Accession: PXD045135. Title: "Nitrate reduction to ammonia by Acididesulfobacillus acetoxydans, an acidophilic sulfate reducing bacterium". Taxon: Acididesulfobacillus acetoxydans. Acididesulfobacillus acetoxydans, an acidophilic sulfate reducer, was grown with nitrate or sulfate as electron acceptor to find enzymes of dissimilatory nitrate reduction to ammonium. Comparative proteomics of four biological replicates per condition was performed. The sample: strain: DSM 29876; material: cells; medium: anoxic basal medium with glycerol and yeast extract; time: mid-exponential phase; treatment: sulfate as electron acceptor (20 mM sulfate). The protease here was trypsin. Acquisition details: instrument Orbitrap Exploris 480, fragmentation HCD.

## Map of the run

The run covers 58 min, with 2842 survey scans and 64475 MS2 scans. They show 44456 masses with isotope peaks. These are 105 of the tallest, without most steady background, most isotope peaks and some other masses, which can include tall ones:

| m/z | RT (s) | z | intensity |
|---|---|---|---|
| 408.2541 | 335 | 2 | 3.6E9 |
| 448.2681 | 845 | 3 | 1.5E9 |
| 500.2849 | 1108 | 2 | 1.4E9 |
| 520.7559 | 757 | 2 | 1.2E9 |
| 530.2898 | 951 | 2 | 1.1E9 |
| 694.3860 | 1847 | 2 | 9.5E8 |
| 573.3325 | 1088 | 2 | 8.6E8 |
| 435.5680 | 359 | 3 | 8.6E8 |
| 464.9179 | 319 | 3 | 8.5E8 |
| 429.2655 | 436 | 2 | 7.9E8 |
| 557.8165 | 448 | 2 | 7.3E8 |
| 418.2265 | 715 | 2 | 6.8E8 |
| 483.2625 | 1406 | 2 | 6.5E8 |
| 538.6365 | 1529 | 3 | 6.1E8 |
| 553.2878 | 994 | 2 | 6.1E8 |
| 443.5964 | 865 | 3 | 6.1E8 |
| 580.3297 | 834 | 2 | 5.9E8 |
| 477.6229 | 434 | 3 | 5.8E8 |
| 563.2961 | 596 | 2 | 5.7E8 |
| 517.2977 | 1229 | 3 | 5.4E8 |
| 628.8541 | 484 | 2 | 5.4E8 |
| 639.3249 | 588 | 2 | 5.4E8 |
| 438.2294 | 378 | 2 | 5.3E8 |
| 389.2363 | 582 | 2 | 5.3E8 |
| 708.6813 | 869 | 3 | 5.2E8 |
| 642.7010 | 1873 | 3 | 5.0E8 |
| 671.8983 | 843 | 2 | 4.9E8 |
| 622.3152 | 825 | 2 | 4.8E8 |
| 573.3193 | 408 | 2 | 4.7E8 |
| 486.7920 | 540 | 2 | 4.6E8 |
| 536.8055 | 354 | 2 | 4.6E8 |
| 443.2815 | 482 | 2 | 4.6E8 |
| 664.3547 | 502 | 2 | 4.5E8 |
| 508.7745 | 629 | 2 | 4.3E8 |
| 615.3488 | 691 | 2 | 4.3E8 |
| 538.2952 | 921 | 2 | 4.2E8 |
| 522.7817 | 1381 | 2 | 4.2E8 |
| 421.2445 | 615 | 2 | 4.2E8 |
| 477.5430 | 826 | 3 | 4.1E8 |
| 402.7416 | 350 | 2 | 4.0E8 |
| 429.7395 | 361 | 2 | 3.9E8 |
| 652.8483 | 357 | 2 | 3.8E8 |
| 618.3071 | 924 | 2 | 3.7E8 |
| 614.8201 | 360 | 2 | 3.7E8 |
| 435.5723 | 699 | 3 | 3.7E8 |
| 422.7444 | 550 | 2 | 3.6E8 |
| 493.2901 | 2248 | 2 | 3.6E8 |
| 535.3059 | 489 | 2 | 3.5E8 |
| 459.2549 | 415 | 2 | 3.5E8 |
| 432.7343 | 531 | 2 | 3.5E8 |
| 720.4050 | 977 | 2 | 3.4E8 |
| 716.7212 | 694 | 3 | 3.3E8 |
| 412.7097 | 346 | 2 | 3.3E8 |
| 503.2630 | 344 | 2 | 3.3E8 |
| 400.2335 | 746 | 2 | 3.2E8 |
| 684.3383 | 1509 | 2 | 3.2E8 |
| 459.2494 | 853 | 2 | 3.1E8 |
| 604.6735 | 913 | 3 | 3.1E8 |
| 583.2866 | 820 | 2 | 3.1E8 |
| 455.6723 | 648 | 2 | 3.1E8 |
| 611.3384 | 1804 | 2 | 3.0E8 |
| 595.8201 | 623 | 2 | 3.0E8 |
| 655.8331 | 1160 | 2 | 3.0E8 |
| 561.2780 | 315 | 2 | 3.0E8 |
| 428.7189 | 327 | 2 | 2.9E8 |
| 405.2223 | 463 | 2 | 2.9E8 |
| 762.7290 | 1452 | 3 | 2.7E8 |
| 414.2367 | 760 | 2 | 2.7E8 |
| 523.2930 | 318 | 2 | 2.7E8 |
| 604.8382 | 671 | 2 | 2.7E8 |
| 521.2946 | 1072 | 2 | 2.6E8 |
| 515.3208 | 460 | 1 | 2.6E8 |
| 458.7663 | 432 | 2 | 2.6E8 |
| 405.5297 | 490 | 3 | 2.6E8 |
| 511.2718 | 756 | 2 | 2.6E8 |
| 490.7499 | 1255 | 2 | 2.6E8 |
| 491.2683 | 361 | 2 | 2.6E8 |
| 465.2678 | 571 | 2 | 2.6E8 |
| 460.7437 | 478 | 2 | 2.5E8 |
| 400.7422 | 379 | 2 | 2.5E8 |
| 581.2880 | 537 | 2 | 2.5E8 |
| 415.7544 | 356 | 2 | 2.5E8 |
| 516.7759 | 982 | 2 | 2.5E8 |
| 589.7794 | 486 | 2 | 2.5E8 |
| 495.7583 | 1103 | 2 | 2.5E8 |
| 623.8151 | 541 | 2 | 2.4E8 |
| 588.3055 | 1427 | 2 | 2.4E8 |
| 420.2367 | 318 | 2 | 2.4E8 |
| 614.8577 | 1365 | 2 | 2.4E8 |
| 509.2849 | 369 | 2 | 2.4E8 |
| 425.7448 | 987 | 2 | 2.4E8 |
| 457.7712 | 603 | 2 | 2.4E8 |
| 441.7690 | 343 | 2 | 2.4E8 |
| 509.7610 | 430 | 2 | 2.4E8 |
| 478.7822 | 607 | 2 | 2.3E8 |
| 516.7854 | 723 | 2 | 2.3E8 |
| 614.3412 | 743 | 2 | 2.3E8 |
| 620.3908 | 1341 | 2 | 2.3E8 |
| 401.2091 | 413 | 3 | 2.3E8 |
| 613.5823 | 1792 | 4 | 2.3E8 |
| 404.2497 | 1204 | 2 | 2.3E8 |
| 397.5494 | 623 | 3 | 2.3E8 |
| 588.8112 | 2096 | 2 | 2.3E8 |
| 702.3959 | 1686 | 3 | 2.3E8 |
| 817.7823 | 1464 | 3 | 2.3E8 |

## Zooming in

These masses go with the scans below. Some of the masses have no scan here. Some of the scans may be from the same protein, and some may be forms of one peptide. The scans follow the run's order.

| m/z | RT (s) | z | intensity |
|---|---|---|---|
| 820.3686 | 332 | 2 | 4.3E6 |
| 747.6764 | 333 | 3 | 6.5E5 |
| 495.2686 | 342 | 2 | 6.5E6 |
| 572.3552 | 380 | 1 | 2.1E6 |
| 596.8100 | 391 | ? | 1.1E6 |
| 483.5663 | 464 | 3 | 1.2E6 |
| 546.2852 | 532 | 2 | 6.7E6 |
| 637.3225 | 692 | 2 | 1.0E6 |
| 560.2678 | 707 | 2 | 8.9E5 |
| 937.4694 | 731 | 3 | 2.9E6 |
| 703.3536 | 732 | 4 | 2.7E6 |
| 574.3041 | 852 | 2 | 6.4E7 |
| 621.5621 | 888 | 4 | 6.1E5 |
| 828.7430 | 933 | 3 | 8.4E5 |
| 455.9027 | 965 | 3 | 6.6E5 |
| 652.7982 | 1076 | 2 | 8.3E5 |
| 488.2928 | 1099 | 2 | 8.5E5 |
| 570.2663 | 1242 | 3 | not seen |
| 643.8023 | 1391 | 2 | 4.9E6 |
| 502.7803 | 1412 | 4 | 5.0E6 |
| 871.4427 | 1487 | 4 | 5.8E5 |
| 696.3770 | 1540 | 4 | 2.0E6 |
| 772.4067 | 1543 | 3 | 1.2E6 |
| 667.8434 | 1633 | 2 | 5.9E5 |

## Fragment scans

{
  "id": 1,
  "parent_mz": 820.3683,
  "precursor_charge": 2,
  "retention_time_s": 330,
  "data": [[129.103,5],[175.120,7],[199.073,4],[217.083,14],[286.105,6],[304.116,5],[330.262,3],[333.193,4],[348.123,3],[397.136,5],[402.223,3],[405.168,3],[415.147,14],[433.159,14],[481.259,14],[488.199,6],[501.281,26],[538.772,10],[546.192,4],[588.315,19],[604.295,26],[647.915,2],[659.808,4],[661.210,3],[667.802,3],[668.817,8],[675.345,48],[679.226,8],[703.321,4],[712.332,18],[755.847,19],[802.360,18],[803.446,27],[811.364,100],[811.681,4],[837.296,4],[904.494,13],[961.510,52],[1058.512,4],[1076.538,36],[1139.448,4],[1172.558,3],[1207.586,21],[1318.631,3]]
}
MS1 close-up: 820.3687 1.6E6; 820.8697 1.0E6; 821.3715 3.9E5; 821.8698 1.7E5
Assignments: y1+ at 175.120 | y3+ at 333.193 | y5+ at 501.281 | y6+ at 588.315 | y7+ at 675.345 | y8+ at 803.446 | y8++ at 402.223 | y9+ at 904.494 | y10+ at 961.510 | y10++ at 481.259 | y11+ at 1076.538 | y11++ at 538.772 | y12+ at 1207.586 | y12++ at 604.295 | y13++ at 668.817 | y14++ at 712.332 | y15++ at 755.847 | b2+ at 217.083 | b3+ at 304.116 | b4+ at 433.159 | b6+ at 679.226 | b8+ at 837.296 | b11+ at 1139.448 | y13-H2O++ at 659.808 | y14-H2O++ at 703.321 | b2-H2O+ at 199.073 | b3-H2O+ at 286.105 | b4-H2O+ at 415.147 | b5-H2O+ at 546.192 | b6-H2O+ at 661.210 | parent-H2O++ at 811.364 | int SEM at 348.123
Putative peptide: ESSEMDGTKSSPAGTR
Probability correct: 0.99
Alternatives: none

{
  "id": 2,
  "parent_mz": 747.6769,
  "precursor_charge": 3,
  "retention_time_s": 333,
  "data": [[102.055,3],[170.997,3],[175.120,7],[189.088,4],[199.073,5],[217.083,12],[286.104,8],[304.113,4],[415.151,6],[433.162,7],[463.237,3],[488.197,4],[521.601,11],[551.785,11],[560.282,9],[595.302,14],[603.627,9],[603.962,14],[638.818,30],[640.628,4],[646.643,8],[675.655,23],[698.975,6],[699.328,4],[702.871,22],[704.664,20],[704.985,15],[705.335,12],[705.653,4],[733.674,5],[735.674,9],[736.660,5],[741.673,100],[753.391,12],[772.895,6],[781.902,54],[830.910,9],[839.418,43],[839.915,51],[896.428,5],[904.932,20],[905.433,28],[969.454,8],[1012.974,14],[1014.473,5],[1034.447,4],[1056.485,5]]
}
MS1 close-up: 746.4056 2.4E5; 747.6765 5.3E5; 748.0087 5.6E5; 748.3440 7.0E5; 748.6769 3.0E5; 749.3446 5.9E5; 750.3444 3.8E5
Relative to scan 1, the neutral mass is about 601.29 Da heavier. The peaks in common include that scan's b2+, b3+, b4+ and y1+. Shifted by that mass, divided by the ion's charge: scan 1's y8++ to 702.871 (y14++ here), y10++ to 781.902 (y16++ here), y11++ to 839.418 (y17++ here), y12++ to 904.932 (y18++ here), y13++ to 969.454 (y19++ here).
Assignments: y1+ at 175.120 | y11++ at 551.785 | y12++ at 595.302 | y13++ at 638.818 | y14++ at 702.871 | y15++ at 753.391 | y16++ at 781.902 | y17++ at 839.418 | y18++ at 904.932 | y19++ at 969.454 | y19+++ at 646.643 | y20++ at 1012.974 | y20+++ at 675.655 | y21++ at 1056.485 | y21+++ at 704.664 | b2+ at 217.083 | b3+ at 304.113 | b4+ at 433.162 | y16-H2O++ at 772.895 | y17-NH3++ at 830.910 | y18-NH3++ at 896.428 | b2-H2O+ at 199.073 | b3-H2O+ at 286.104 | b4-H2O+ at 415.151 | a1+ at 102.055 | a2+ at 189.088 | parent-H2O+++ at 741.673 | y17++ 13C at 839.915 | y18++ 13C at 905.433
Putative peptide: ESSEMDGTKSSPAGTRETAGSR
Probability correct: 0.99
Alternatives: none

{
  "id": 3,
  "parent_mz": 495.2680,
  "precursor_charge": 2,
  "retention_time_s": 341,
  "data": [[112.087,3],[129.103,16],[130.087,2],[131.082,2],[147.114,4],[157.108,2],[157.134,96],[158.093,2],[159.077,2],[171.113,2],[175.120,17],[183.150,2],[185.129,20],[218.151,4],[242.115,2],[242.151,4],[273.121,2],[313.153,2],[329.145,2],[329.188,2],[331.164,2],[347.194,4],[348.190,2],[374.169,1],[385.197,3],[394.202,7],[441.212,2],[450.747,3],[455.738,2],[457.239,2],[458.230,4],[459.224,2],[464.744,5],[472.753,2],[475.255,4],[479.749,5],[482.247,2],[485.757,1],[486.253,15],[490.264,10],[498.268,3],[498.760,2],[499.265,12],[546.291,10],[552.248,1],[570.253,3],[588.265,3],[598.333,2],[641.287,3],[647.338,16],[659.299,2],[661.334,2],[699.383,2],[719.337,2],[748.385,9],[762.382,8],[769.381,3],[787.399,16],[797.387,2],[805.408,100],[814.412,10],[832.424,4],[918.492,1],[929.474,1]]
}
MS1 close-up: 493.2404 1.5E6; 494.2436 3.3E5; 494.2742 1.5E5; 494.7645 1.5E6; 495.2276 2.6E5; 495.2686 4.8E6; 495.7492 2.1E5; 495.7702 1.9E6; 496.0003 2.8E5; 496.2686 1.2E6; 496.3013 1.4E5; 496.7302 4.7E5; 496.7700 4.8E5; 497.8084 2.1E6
Assignments: y1+ at 147.114 | y2+ at 218.151 | y3+ at 347.194 | y4+ at 475.255 | y5+ at 546.291 | y6+ at 647.338 | y7+ at 748.385 | y8+ at 805.408 | y9+ at 918.492 | b2+ at 185.129 | b3+ at 242.151 | y1-H2O+ at 129.103 | y1-NH3+ at 130.087 | y4-H2O+ at 457.239 | y4-NH3+ at 458.230 | y8-H2O+ at 787.399 | y8-H2O++ at 394.202 | y9-H2O++ at 450.747 | a2+ at 157.134 | int GT-CO at 131.082 | int GT at 159.077 | int IG at 171.113 | int AQE at 329.145 | int GTTA at 331.164
Putative peptide: AIGTTAQEAK
Probability correct: 0.99
Alternatives: none

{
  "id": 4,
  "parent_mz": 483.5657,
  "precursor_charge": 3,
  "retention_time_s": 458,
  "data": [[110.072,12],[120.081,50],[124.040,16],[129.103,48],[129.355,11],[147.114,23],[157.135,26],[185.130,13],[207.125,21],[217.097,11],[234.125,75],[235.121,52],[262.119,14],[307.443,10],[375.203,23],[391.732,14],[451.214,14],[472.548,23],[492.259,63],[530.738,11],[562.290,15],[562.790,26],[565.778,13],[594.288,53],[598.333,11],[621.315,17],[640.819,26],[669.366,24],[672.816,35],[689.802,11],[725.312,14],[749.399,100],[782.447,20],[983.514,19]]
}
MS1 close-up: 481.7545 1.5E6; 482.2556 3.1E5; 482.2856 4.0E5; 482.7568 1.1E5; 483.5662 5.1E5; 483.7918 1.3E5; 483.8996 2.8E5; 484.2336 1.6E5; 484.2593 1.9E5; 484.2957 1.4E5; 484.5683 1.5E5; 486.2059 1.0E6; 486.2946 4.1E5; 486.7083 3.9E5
Assignments: y1+ at 147.114 | y6+ at 749.399 | y6++ at 375.203 | y8+ at 983.514 | y8++ at 492.259 | y9++ at 565.778 | y10++ at 594.288 | b2+ at 262.119 | y1-H2O+ at 129.103 | y10-CH4SO++ at 562.290 | a2+ at 234.125 | int PH-CO at 207.125 | int PH at 235.121 | immonium H at 110.072 | immonium F at 120.081
Putative peptide: NFGM[Oxidation]PHPEGYRK
Probability correct: 0.90
Alternatives: none

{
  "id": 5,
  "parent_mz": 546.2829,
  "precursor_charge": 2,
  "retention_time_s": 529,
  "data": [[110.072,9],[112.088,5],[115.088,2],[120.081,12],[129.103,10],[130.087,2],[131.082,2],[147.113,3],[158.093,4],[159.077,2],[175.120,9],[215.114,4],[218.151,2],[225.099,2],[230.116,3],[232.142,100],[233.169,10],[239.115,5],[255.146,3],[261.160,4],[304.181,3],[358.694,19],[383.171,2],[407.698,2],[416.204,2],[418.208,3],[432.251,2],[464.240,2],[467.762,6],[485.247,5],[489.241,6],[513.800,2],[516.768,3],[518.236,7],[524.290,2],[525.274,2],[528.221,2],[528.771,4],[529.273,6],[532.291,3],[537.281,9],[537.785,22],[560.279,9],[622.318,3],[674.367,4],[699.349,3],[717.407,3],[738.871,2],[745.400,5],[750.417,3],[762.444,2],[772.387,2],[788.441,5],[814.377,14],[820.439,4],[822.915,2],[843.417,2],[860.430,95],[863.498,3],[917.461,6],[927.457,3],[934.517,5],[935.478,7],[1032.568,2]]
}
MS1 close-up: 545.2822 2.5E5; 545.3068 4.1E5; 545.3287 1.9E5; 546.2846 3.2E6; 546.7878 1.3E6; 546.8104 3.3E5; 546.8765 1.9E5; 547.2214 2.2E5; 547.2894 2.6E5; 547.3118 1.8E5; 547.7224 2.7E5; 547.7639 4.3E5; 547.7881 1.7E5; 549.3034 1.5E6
Assignments: y1+ at 175.120 | y2+ at 232.142 | y4+ at 418.208 | y5+ at 489.241 | y6+ at 560.279 | y7++ at 358.694 | y8++ at 416.204 | b2+ at 261.160 | b4+ at 532.291 | b6+ at 674.367 | b7+ at 745.400 | b8+ at 860.430 | b9+ at 917.461 | y1-NH3+ at 158.093 | y2-NH3+ at 215.114 | y7-NH3+ at 699.349 | y8-NH3+ at 814.377 | y8-NH3++ at 407.698 | y9-NH3+ at 927.457 | y9-NH3++ at 464.240 | a2+ at 233.169 | a7+ at 717.407 | parent-H2O++ at 537.281 | immonium R-NH3 at 112.088 | immonium F at 120.081
Putative peptide: FLDRAAADGR
Probability correct: 0.90
Alternatives: none

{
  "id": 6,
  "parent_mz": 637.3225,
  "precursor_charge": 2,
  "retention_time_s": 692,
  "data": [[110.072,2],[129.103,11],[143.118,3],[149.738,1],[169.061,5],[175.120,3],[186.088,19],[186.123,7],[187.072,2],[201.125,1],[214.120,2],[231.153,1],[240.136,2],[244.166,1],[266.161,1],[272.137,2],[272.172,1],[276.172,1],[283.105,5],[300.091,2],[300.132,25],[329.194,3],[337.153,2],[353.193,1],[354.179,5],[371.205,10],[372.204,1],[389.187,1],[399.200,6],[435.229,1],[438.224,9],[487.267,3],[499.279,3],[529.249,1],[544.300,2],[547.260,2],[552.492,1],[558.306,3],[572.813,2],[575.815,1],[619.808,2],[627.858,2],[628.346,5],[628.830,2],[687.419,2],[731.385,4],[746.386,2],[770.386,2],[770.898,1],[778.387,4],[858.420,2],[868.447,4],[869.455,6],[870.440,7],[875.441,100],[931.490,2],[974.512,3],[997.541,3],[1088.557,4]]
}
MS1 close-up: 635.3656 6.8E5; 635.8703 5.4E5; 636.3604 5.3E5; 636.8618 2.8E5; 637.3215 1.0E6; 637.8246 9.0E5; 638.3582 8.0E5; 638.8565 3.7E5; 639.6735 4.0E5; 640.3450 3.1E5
Assignments: y1+ at 175.120 | y3+ at 329.194 | y5+ at 487.267 | y6+ at 558.306 | y8+ at 778.387 | y9+ at 875.441 | y9++ at 438.224 | y10+ at 974.512 | y11+ at 1088.557 | b2+ at 186.088 | b3+ at 300.132 | b4+ at 399.200 | y9-NH3+ at 858.420 | b2-NH3+ at 169.061 | b3-NH3+ at 283.105 | a3+ at 272.137 | a4+ at 371.205 | int NV-CO at 186.123 | int NV at 214.120 | int PGYA at 389.187
Putative peptide: GQNVPGYASAPGR
Probability correct: 0.99
Alternatives: none

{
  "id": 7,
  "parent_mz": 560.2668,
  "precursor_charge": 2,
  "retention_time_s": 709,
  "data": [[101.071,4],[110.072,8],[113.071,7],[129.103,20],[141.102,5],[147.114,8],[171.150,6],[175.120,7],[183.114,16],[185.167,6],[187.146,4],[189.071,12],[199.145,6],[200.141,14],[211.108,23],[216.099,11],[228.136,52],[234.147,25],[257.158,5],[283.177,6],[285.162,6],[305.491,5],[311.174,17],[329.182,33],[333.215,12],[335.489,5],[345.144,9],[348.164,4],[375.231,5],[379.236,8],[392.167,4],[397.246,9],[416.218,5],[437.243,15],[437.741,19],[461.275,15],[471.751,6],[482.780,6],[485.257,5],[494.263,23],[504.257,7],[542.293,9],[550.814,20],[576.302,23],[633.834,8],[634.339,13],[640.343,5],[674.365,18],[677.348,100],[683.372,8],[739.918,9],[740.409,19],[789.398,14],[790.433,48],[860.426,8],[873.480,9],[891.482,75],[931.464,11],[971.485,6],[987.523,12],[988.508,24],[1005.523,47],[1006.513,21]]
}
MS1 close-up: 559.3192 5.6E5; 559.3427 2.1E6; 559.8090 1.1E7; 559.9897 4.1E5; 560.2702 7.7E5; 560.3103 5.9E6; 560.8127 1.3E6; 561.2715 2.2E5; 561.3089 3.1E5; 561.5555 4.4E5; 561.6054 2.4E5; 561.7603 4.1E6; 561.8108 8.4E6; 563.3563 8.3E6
Assignments: y1+ at 175.120 | y5+ at 504.257 | y7+ at 674.365 | y8+ at 789.398 | y9+ at 860.426 | y10+ at 931.464 | b2+ at 189.071
Putative peptide: GMAADLGASNGR
Probability correct: 0.90
Alternatives: none
Probably co-isolated: INTLTDQVSK (2+, m/z 559.81): y1+ at 147.114 | b2+ at 228.136 | y2+ at 234.147 | y3+ at 333.215 | y4+ at 461.275 | y5+ at 576.302 | y6+ at 677.348 | y7+ at 790.433 | y8+ at 891.482

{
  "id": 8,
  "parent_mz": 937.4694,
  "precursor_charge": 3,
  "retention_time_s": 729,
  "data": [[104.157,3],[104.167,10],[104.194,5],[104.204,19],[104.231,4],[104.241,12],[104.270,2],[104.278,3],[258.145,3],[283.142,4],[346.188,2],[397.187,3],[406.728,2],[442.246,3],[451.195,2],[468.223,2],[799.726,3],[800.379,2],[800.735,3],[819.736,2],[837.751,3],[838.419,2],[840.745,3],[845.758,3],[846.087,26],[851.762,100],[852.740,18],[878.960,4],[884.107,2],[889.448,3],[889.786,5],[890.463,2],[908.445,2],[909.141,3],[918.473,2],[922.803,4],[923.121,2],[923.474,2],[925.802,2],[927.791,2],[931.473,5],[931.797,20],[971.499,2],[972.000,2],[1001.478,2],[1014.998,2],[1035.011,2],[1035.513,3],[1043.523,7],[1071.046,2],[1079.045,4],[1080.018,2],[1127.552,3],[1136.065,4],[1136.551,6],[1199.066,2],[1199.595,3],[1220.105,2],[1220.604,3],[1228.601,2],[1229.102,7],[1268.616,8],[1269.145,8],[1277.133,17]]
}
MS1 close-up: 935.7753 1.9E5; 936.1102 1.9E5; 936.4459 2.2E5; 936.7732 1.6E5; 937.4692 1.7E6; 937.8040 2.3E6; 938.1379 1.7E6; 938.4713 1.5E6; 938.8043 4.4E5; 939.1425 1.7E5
Assignments: y4+ at 346.188 | y8++ at 406.728 | y9++ at 442.246 | y19++ at 878.960 | y21++ at 971.499 | y22++ at 1014.998 | y23++ at 1043.523 | y24++ at 1079.045 | y25++ at 1136.065 | y27++ at 1228.601 | y28++ at 1277.133 | y28+++ at 851.762 | y29+++ at 889.448 | b3+ at 258.145 | y23-NH3++ at 1035.011 | y25-NH3++ at 1127.552 | y27-NH3++ at 1220.105 | y28-NH3++ at 1268.616 | b11-H2O+ at 908.445 | parent-H2O+++ at 931.473 | parent-NH3+++ at 931.797 | int PGQ at 283.142 | int PGQN at 397.187 | int PGQNA at 468.223 | y29+++ 13C at 889.786 | y21++ 13C at 972.000 | y23-NH3++ 13C at 1035.513 | y27-NH3++ 13C at 1220.604
Putative peptide: SGIPGQNAGSGQGSGGPGFTGRAPVNRGGGR
Probability correct: 0.90
Alternatives: none

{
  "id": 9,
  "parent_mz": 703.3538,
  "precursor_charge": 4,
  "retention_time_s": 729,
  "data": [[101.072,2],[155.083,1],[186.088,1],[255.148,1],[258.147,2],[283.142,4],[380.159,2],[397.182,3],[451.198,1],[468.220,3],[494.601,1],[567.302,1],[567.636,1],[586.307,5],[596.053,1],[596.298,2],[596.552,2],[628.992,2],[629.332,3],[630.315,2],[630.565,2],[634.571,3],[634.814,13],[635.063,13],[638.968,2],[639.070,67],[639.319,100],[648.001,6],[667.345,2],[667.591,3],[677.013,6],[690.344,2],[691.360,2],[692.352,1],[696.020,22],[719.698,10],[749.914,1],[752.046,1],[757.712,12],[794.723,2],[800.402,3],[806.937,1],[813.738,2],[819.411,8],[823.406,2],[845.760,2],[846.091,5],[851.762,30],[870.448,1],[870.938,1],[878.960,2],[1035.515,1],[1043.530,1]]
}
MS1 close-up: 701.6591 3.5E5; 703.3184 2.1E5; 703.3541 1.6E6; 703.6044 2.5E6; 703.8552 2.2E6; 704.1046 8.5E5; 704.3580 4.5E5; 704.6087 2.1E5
The same neutral mass as scan 8, at another charge and at about the same time. The peaks in common include that scan's b3+, y19++, y23++ and y28+++.
Assignments: y15++ at 749.914 | y17++ at 806.937 | y18+++ at 567.302 | y19++ at 878.960 | y19+++ at 586.307 | y20+++ at 628.992 | y21+++ at 648.001 | y22+++ at 677.013 | y23++ at 1043.530 | y23+++ at 696.020 | y24+++ at 719.698 | y25+++ at 757.712 | y26+++ at 800.402 | y27+++ at 819.411 | y28+++ at 851.762 | y28++++ at 639.070 | y29++++ at 667.345 | b3+ at 258.147 | y19-NH3++ at 870.448 | int PGQ at 283.142 | immonium Q at 101.072 | y18+++ 13C at 567.636 | y20+++ 13C at 629.332 | y28++++ 13C at 639.319 | y29++++ 13C at 667.591
Putative peptide: SGIPGQNAGSGQGSGGPGFTGRAPVNRGGGR
Probability correct: 0.90
Alternatives: none

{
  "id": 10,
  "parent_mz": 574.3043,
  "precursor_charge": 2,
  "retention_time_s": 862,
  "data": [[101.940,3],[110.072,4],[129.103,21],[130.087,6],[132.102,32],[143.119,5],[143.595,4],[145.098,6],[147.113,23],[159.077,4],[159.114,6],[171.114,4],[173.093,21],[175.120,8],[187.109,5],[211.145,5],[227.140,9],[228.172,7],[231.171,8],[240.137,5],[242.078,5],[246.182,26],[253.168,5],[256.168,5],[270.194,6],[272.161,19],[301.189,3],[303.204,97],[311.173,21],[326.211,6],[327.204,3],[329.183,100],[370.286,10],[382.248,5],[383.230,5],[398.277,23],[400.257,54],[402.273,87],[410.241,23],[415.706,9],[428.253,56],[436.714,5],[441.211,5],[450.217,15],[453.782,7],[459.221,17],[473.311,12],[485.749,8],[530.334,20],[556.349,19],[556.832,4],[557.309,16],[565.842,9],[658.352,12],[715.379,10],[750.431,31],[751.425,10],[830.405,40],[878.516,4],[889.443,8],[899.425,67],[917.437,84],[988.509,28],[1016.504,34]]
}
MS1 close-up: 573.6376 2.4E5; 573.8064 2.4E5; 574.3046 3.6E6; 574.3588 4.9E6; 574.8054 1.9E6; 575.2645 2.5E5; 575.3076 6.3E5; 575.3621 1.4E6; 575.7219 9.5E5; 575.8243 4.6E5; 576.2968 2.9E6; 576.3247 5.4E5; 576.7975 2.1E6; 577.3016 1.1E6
Assignments: y1+ at 132.102 | y2+ at 231.171 | b2+ at 270.194 | b5+ at 557.309 | b6+ at 658.352 | b7+ at 715.379 | b8+ at 830.405 | b8++ at 415.706 | b9+ at 917.437 | b9++ at 459.221 | b10+ at 1016.504 | b2-NH3+ at 253.168 | b9-H2O+ at 899.425 | b9-H2O++ at 450.217 | a9+ at 889.443 | a10+ at 988.509
Putative peptide: IRTGETGDSVI
Probability correct: 0.99
Alternatives: none

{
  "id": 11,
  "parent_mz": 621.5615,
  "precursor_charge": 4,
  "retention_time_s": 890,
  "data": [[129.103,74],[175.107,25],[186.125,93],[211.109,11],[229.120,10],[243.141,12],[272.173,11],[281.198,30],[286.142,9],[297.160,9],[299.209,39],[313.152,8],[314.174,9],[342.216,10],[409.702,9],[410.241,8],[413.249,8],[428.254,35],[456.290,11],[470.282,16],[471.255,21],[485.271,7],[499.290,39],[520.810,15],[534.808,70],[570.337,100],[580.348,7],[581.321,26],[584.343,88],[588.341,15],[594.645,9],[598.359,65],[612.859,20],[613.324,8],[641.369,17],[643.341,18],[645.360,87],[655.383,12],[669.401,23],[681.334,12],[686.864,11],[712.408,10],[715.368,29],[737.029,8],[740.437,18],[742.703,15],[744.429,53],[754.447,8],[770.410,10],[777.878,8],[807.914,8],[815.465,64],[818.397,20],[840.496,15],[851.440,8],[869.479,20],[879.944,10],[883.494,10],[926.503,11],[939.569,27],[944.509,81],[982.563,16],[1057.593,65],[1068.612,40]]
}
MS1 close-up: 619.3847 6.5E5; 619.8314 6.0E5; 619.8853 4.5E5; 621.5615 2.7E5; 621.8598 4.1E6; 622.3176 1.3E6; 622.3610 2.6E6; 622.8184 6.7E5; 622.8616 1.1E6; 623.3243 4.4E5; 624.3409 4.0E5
Relative to scan 9, this peptide measures about 327.17 Da lighter. Shifted by that mass, divided by the ion's charge: scan 9's y17++ to 643.341 (y13++ here), y19++ to 715.368 (y15++ here), y23++ to 879.944 (y19++ here), y28+++ to 742.703 (y24+++ here).
Assignments: y4++ at 243.141 | y6+ at 712.408 | y13++ at 643.341 | y14++ at 686.864 | y15++ at 715.368 | y17++ at 807.914 | y18++ at 851.440 | y19++ at 879.944 | y24+++ at 742.703 | y16-H2O++ at 770.410
Putative peptide: SGIPGQNAGSGQGSGGPGFTGRAPVNR
Probability correct: 0.90
Alternatives: none
Probably co-isolated: GKIEAVGGKVEVG (2+, m/z 621.86): y2+ at 175.107 | b2+ at 186.125 | b3+ at 299.209 | b4+ at 428.254 | b5+ at 499.290 | y6+ at 588.341 | b6+ at 598.359 | y7+ at 645.360 | b7+ at 655.383 | y8+ at 744.429 | y9+ at 815.465 | b9+ at 840.496 | b10+ at 939.569 | y10+ at 944.509 | y11+ at 1057.593 | b11+ at 1068.612

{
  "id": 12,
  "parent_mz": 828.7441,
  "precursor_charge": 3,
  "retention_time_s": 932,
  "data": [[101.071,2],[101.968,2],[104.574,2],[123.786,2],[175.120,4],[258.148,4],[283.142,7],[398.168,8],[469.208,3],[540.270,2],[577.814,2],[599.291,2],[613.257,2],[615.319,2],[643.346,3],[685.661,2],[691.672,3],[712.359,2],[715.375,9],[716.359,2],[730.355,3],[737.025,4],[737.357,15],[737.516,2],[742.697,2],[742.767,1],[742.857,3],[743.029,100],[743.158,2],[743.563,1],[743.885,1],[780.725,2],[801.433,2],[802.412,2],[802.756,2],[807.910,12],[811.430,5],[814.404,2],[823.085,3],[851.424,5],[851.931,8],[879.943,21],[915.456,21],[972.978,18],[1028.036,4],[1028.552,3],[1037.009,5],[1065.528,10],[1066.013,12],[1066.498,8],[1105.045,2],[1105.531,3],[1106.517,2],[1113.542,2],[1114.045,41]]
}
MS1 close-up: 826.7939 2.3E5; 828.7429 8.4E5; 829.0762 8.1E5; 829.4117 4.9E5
Compared with scan 11, this peptide measures about 0.99 Da heavier. The peaks in common include that scan's y13++, y15++, y17++, y18++ and y19++. Moved by the same mass, divided by the ion's charge: that scan's y24+++ to 743.029.
Assignments: y1+ at 175.120 | y13++ at 643.346 | y15++ at 715.375 | y17++ at 807.910 | y18++ at 851.424 | y19++ at 879.943 | y20++ at 915.456 | y21++ at 972.978 | y22++ at 1037.009 | y23++ at 1065.528 | y24++ at 1114.045 | y24+++ at 743.029 | y25+++ at 780.725 | b3+ at 258.148 | y11-NH3++ at 577.814 | y24-H2O++ at 1105.045 | y24-NH3++ at 1105.531 | parent-NH3+++ at 823.085 | int PGQ at 283.142 | int PGQN[Deamidated] at 398.168 | int PGQN[Deamidated]A at 469.208 | immonium Q at 101.071 | y18++ 13C at 851.931
Putative peptide: SGIPGQN[Deamidated]AGSGQGSGGPGFTGRAPVNR
Probability correct: 0.90
Alternatives: none

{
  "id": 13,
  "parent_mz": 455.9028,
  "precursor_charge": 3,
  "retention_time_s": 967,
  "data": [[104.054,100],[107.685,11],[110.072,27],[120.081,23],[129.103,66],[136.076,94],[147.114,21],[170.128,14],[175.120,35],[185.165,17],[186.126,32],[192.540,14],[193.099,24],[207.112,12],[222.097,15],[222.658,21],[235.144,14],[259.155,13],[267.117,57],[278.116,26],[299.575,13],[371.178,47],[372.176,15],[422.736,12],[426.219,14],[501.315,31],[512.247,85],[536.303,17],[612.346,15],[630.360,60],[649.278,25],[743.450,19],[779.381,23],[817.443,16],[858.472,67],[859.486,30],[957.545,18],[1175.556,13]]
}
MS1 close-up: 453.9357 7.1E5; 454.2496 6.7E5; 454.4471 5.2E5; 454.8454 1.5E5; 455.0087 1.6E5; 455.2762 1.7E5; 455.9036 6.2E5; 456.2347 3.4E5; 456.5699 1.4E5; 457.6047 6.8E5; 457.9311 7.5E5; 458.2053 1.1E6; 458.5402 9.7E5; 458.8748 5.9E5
Assignments: y1+ at 147.114 | y4+ at 501.315 | y5+ at 630.360 | y6+ at 743.450 | y7+ at 858.472 | y8+ at 957.545 | y9++ at 536.303 | y1-H2O+ at 129.103 | y5-H2O+ at 612.346 | a2+ at 267.117 | int YN at 278.116 | immonium M at 104.054 | immonium Y at 136.076
Putative peptide: MYNVDIETRPK
Probability correct: 0.99
Alternatives: none

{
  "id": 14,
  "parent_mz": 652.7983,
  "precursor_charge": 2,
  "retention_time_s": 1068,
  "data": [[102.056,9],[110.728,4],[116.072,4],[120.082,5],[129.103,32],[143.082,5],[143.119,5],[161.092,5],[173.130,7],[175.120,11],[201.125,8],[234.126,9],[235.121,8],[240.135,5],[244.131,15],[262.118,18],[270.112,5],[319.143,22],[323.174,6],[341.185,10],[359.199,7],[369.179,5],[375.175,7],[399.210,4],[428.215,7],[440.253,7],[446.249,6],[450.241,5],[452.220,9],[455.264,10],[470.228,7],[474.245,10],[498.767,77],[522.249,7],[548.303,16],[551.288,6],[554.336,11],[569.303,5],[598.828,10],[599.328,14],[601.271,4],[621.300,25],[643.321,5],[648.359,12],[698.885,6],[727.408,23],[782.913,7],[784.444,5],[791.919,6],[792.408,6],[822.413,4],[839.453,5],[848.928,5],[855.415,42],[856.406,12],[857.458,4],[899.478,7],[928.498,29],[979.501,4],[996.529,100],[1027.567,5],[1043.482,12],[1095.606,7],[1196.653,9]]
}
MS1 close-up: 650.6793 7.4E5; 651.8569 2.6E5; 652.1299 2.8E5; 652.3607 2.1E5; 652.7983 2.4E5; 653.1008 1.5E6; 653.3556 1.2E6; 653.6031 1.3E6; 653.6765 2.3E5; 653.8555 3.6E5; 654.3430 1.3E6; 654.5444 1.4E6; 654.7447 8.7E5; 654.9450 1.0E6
Assignments: y1+ at 175.120 | y5+ at 621.300 | y7+ at 855.415 | y7++ at 428.215 | y9+ at 1043.482 | y9++ at 522.249 | b2+ at 262.118 | b3+ at 319.143 | a2+ at 234.126 | immonium E at 102.056 | immonium F at 120.082
Putative peptide: NFGMPHPEGYR
Probability correct: 0.99
Alternatives: none
Probably co-isolated: SGVMVKPASAVEGTVTVPGDKSISHR (4+, m/z 653.10): b3+ at 244.131 | b4+ at 375.175 | y3+ at 399.210 | b5+ at 474.245 | y5+ at 599.328 | b9+ at 857.458 | y8+ at 899.478 | b10+ at 928.498 | y9+ at 996.529 | b11+ at 1027.567 | y11+ at 1196.653

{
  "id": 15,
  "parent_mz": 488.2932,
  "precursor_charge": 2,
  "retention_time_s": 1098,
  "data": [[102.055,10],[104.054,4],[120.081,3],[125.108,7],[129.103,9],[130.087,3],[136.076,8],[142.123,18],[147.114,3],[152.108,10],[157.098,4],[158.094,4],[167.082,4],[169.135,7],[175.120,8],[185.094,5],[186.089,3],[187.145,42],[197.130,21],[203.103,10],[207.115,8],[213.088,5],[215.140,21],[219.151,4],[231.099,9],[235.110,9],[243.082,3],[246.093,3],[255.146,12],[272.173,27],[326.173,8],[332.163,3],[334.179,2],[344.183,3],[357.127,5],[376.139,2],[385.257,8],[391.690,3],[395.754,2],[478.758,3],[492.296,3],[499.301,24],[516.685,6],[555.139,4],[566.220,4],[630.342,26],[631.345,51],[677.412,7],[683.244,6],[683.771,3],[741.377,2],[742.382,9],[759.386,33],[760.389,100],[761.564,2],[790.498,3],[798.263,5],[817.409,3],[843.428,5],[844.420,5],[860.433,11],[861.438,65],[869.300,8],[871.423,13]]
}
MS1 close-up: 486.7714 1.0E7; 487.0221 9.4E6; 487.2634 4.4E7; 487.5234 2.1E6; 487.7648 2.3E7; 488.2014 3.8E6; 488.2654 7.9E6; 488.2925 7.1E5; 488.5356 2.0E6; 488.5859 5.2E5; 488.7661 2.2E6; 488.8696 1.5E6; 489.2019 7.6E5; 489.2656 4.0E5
Assignments: y1+ at 175.120 | y4+ at 492.296 | y6+ at 677.412 | y7+ at 790.498 | y7++ at 395.754 | b2+ at 186.089 | a2+ at 158.094 | immonium F at 120.081
Putative peptide: NALGKFGIR
Probability correct: 0.90
Alternatives: none
Probably co-isolated: LTEMNLPR (2+, m/z 487.26): b2+ at 215.140 | y2+ at 272.173 | b3+ at 344.183 | y3+ at 385.257 | y4+ at 499.301 | y5+ at 630.342 | y6+ at 759.386 | y7+ at 860.433

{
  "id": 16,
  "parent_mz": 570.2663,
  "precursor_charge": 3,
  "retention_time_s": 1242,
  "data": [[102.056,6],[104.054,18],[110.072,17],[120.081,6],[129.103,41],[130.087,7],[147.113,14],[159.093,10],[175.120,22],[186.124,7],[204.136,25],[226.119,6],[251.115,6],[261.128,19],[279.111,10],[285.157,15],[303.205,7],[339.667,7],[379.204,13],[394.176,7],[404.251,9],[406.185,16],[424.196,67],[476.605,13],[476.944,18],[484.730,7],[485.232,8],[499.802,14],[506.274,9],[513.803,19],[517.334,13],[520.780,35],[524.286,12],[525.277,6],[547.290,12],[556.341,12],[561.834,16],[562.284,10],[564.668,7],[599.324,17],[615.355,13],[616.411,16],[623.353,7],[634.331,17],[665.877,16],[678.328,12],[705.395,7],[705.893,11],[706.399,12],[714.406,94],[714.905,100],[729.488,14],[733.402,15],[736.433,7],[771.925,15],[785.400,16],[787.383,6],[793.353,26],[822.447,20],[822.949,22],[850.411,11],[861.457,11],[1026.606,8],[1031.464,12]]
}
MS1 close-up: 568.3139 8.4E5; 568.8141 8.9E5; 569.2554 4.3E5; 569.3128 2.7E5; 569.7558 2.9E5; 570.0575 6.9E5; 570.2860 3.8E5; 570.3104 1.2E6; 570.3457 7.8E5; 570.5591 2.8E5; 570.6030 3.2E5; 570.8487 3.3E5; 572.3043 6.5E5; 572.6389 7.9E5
Assignments: y1+ at 175.120 | y4+ at 547.290 | y5+ at 678.328 | y5++ at 339.667 | y6+ at 793.353 | b5+ at 599.324 | b6+ at 785.400 | b8+ at 1031.464 | immonium E at 102.056 | immonium M at 104.054 | immonium W at 159.093
Putative peptide: ALREEWMDMDKER
Probability correct: 0.90
Alternatives: none

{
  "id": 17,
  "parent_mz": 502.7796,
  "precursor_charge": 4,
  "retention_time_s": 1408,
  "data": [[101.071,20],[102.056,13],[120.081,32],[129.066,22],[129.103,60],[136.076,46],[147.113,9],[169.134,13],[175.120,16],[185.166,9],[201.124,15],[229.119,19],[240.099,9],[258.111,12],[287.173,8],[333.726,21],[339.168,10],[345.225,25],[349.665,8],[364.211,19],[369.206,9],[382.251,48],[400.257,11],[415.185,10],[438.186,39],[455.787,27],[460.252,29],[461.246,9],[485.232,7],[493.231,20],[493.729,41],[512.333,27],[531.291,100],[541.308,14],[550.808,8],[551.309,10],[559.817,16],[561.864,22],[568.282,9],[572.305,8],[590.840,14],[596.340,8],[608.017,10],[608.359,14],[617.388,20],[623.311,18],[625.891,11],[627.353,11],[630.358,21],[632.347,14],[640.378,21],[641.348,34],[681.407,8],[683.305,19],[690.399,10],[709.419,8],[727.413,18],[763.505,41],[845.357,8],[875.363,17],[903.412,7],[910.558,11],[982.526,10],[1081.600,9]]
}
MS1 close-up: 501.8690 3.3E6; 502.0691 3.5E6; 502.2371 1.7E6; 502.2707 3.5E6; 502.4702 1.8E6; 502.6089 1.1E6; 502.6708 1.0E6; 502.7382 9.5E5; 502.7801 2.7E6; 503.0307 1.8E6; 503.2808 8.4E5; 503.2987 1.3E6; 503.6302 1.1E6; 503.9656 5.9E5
Assignments: y1+ at 175.120 | y3+ at 345.225 | y4+ at 460.252 | y5+ at 531.291 | y6+ at 630.358 | y7+ at 727.413 | y7++ at 364.211 | y12++ at 690.399 | b3+ at 287.173 | b4+ at 400.257 | b6+ at 572.305 | b11++ at 559.817 | b12++ at 641.348 | b4-H2O+ at 382.251 | b11-H2O++ at 550.808 | b11-NH3++ at 551.309 | b12-H2O++ at 632.347 | int ADA at 258.111 | immonium F at 120.081 | immonium Y at 136.076
Putative peptide: TGKIGDGKIFTYPVADAVR
Probability correct: 0.99
Alternatives: none

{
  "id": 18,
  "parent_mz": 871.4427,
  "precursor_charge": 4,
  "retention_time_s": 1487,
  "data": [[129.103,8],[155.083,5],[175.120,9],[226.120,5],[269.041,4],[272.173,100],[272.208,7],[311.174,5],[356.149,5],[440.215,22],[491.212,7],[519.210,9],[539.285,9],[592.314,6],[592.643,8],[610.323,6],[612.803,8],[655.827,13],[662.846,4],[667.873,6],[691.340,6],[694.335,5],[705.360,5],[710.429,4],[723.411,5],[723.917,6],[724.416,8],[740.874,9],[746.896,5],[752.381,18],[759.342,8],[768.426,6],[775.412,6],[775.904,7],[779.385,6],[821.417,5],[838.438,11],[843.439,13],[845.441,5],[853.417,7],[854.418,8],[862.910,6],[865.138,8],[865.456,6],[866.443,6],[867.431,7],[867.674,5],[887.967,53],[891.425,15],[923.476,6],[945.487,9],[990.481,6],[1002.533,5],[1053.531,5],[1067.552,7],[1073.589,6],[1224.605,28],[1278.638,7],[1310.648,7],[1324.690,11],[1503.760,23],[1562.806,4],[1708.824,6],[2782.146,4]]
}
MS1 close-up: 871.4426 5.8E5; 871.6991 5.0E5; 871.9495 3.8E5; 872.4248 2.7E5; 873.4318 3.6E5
Assignments: y1+ at 175.120 | y2+ at 272.173 | y12+ at 1324.690 | y12++ at 662.846 | y14++ at 746.896 | y15++ at 775.412 | y18++ at 887.967 | y18+++ at 592.314 | y19++ at 945.487 | y31++ at 1562.806 | b11+ at 1067.552 | b13+ at 1310.648 | b13++ at 655.827 | b14++ at 705.360 | b15++ at 740.874 | b17+ at 1708.824 | b9-H2O+ at 853.417 | b9-NH3+ at 854.418 | b19-NH3++ at 923.476 | int PG at 155.083 | int PQ at 226.120 | int PVN at 311.174 | int PVNE at 440.215 | int PVNEV at 539.285 | int PVNEVA at 610.323 | y18+++ 13C at 592.643
Putative peptide: GATEADRAVPVNEVALDPGAGPAPQADLDAKVDPR
Probability correct: 0.90
Alternatives: none

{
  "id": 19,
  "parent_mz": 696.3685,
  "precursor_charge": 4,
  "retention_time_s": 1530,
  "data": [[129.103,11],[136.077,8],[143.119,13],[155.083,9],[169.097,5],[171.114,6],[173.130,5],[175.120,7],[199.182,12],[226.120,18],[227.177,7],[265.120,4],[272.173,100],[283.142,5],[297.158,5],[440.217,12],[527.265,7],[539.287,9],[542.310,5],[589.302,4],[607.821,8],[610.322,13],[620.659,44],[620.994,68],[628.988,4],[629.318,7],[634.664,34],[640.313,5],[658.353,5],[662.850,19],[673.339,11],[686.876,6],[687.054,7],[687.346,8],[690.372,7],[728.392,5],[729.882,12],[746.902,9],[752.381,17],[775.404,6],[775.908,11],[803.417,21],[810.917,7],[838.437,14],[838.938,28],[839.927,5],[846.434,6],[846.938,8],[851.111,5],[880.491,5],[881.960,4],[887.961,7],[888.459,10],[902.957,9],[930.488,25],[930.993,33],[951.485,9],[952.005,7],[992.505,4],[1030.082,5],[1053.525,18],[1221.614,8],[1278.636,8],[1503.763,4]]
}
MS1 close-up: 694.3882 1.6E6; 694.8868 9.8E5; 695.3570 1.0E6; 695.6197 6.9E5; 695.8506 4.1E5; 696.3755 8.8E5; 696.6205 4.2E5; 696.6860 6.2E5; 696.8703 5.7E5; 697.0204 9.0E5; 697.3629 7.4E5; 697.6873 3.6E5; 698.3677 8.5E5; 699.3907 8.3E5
Relative to scan 18, the neutral mass is about 700.30 Da lighter. Recurring here: that scan's y1+, y2+, y12++, y14++, y15++ and y18++.
Assignments: y1+ at 175.120 | y2+ at 272.173 | y12++ at 662.850 | y14++ at 746.902 | y15++ at 775.404 | y16++ at 810.917 | y18++ at 887.961 | b2+ at 171.114 | b6+ at 610.322 | a2+ at 143.119 | int PGA at 226.120 | int PGAG at 283.142 | int APQ at 297.158 | int PVNE at 440.217 | int PVNEV at 539.287 | y18++ 13C at 888.459
Putative peptide: AVPVNEVALDPGAGPAPQADLDAKVDPR
Probability correct: 0.90
Alternatives: none

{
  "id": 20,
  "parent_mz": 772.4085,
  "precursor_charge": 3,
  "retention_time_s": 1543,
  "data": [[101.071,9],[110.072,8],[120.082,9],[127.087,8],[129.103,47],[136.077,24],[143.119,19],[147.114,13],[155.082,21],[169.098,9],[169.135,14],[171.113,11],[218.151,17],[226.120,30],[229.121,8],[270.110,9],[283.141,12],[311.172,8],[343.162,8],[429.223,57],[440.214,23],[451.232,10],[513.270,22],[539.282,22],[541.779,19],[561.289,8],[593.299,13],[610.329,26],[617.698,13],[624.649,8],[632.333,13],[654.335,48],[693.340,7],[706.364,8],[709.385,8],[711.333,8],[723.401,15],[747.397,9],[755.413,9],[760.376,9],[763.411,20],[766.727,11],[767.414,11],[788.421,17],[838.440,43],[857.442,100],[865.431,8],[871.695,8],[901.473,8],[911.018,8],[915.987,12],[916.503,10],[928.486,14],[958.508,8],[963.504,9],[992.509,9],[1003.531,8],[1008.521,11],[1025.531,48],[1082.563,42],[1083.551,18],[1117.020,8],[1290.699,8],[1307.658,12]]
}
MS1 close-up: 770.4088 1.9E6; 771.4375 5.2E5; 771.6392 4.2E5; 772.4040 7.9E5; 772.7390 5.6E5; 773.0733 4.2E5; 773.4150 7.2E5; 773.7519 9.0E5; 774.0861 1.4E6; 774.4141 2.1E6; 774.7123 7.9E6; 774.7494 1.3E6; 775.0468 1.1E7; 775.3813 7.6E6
Compared with scan 19, this peptide measures about 467.24 Da lighter. Recurring here: scan 19's b2+ and b6+. Shifted by that mass, divided by the ion's charge: scan 19's y12++ to 429.223 (y8++ here), y14++ to 513.270 (y10++ here), y15++ to 541.779 (y11++ here), y18++ to 654.335 (y14++ here).
Assignments: y1+ at 147.114 | y2+ at 218.151 | y5+ at 561.289 | y6+ at 632.333 | y7+ at 760.376 | y8+ at 857.442 | y8++ at 429.223 | y9+ at 928.486 | y10+ at 1025.531 | y10++ at 513.270 | y11+ at 1082.563 | y11++ at 541.779 | y14+ at 1307.658 | y14++ at 654.335 | b2+ at 171.113 | b6+ at 610.329 | b7+ at 709.385 | b10+ at 1008.521 | y1-H2O+ at 129.103 | b6-NH3+ at 593.299 | b8-NH3+ at 763.411 | a2+ at 143.119 | parent-NH3+++ at 766.727 | int PG-CO at 127.087 | int PG at 155.082 | int PA at 169.098 | int PQ at 226.120 | int EV at 229.121 | int DPG at 270.110 | int PGAG at 283.141 | int PVN at 311.172 | int VNE at 343.162 | int PVNE at 440.214 | int PGAGPA at 451.232 | int PVNEV at 539.282 | immonium Q at 101.071
Putative peptide: AVPVNEVALDPGAGPAPQADLDAK
Probability correct: 0.99
Alternatives: none

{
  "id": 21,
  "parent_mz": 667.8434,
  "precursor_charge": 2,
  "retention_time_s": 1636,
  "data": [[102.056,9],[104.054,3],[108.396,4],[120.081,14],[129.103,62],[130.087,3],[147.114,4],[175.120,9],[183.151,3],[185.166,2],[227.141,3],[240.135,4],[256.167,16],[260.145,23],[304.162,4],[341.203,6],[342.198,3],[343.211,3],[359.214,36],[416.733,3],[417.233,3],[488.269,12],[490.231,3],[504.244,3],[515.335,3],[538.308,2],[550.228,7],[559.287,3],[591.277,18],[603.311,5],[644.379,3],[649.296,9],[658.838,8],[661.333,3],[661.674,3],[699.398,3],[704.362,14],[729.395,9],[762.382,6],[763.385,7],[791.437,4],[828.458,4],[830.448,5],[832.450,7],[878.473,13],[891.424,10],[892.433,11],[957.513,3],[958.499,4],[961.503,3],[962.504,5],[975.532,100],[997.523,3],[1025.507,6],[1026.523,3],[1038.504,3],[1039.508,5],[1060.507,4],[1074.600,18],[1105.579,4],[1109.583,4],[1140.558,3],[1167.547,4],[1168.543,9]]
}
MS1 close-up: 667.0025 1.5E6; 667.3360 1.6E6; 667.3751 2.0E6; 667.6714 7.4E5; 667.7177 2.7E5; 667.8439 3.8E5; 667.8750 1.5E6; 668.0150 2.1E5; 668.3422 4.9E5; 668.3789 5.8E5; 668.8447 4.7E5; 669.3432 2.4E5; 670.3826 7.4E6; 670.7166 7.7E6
Assignments: y1+ at 175.120 | y4+ at 490.231 | y5+ at 603.311 | y7+ at 830.448 | y8+ at 958.499 | y9+ at 1105.579 | parent-H2O++ at 658.838 | immonium E at 102.056 | immonium F at 120.081
Putative peptide: QTFQNIIDEAR
Probability correct: 0.90
Alternatives: none
Probably co-isolated: RYDDVLEFEKLSAEER (3+, m/z 667.00): y2+ at 304.162 | y4+ at 504.244 | b4+ at 550.228 | y5+ at 591.277 | b5+ at 649.296 | y6+ at 704.362 | b6+ at 762.382 | b7+ at 891.424 | y8+ at 961.503 | b8+ at 1038.504 | b9+ at 1167.547

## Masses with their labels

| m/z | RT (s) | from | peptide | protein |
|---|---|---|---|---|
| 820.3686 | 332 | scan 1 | ESSEMDGTKSSPAGTR | UPF0251 protein DEACI_1024 (A0A8S0WWQ1) |
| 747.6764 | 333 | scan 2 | ESSEMDGTKSSPAGTRETAGSR | UPF0251 protein DEACI_1024 (A0A8S0WWQ1) |
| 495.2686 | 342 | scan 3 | AIGTTAQEAK | 3-methyl-2-oxobutanoate hydroxymethyltransferase (A0A8S0W6R3) |
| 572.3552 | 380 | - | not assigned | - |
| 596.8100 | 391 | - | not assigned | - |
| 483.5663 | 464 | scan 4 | NFGM[Oxidation]PHPEGYRK | accA |
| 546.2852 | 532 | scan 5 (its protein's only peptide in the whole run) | FLDRAAADGR | NADP-dependent oxidoreductase domain protein (A0A8S0W258) (rests on one peptide) |
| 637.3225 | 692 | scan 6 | GQNVPGYASAPGR | Af2391 predicted (A0A8S0X3Y9) |
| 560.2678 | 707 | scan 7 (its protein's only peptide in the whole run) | GMAADLGASNGR | Carbohydrate kinase, FGGY, N-terminal (A0A8S0XBJ7) (rests on one peptide) |
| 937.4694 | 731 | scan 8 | SGIPGQNAGSGQGSGGPGFTGRAPVNRGGGR | Af2391 predicted (A0A8S0X3Y9) |
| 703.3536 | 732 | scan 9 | SGIPGQNAGSGQGSGGPGFTGRAPVNRGGGR | Af2391 predicted (A0A8S0X3Y9) |
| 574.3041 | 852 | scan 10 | IRTGETGDSVI | Nitrogen regulatory protein P-II (A0A8S0W3H4) |
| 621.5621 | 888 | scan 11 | SGIPGQNAGSGQGSGGPGFTGRAPVNR | Af2391 predicted (A0A8S0X3Y9) |
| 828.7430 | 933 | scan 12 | SGIPGQN[Deamidated]AGSGQGSGGPGFTGRAPVNR | Af2391 predicted (A0A8S0X3Y9) |
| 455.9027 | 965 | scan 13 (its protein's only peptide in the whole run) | MYNVDIETRPK | Uncharacterized protein (A0A8S0WQ86) (rests on one peptide) |
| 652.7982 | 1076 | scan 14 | NFGMPHPEGYR | accA |
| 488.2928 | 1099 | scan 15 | NALGKFGIR | Nitrogen regulatory protein P-II (A0A8S0W3H4) |
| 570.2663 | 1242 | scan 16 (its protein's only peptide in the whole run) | ALREEWMDMDKER | Single-stranded-DNA-specific exonuclease RecJ (A0A8S0Y369) (rests on one peptide) |
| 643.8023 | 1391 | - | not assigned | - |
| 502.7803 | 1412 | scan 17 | TGKIGDGKIFTYPVADAVR | Nitrogen regulatory protein P-II (A0A8S0W3H4) |
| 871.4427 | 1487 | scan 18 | GATEADRAVPVNEVALDPGAGPAPQADLDAKVDPR | UPF0251 protein DEACI_1024 (A0A8S0WWQ1) |
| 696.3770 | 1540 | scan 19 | AVPVNEVALDPGAGPAPQADLDAKVDPR | UPF0251 protein DEACI_1024 (A0A8S0WWQ1) |
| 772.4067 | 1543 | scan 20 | AVPVNEVALDPGAGPAPQADLDAK | UPF0251 protein DEACI_1024 (A0A8S0WWQ1) |
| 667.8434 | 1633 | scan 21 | QTFQNIIDEAR | UPF0251 protein DEACI_1021 (A0A8S0W262) |

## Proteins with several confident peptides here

- Scans 1, 2, 18, 19 and 20: 5 peptides of UPF0251 protein DEACI_1024 (DEACI_1024, A0A8S0WWQ1). These scans cover residues 120-154 and 177-198 of its 204 residues.
- Scans 4 and 14: 2 peptides of Acetyl-coenzyme A carboxylase carboxyl transferase subunit alpha (accA, A0A8S0W915). These scans cover residues 127-138 of its 361 residues.
- Scans 6, 8, 9, 11 and 12: 3 peptides of Af2391 predicted (DEACI_1023, A0A8S0X3Y9). These scans cover residues 25-37 and 44-74 of its 82 residues.
- Scans 10, 15 and 17: 3 peptides of Nitrogen regulatory protein P-II (DEACI_2355, A0A8S0W3H4). These scans cover residues 18-26 and 83-112 of its 112 residues.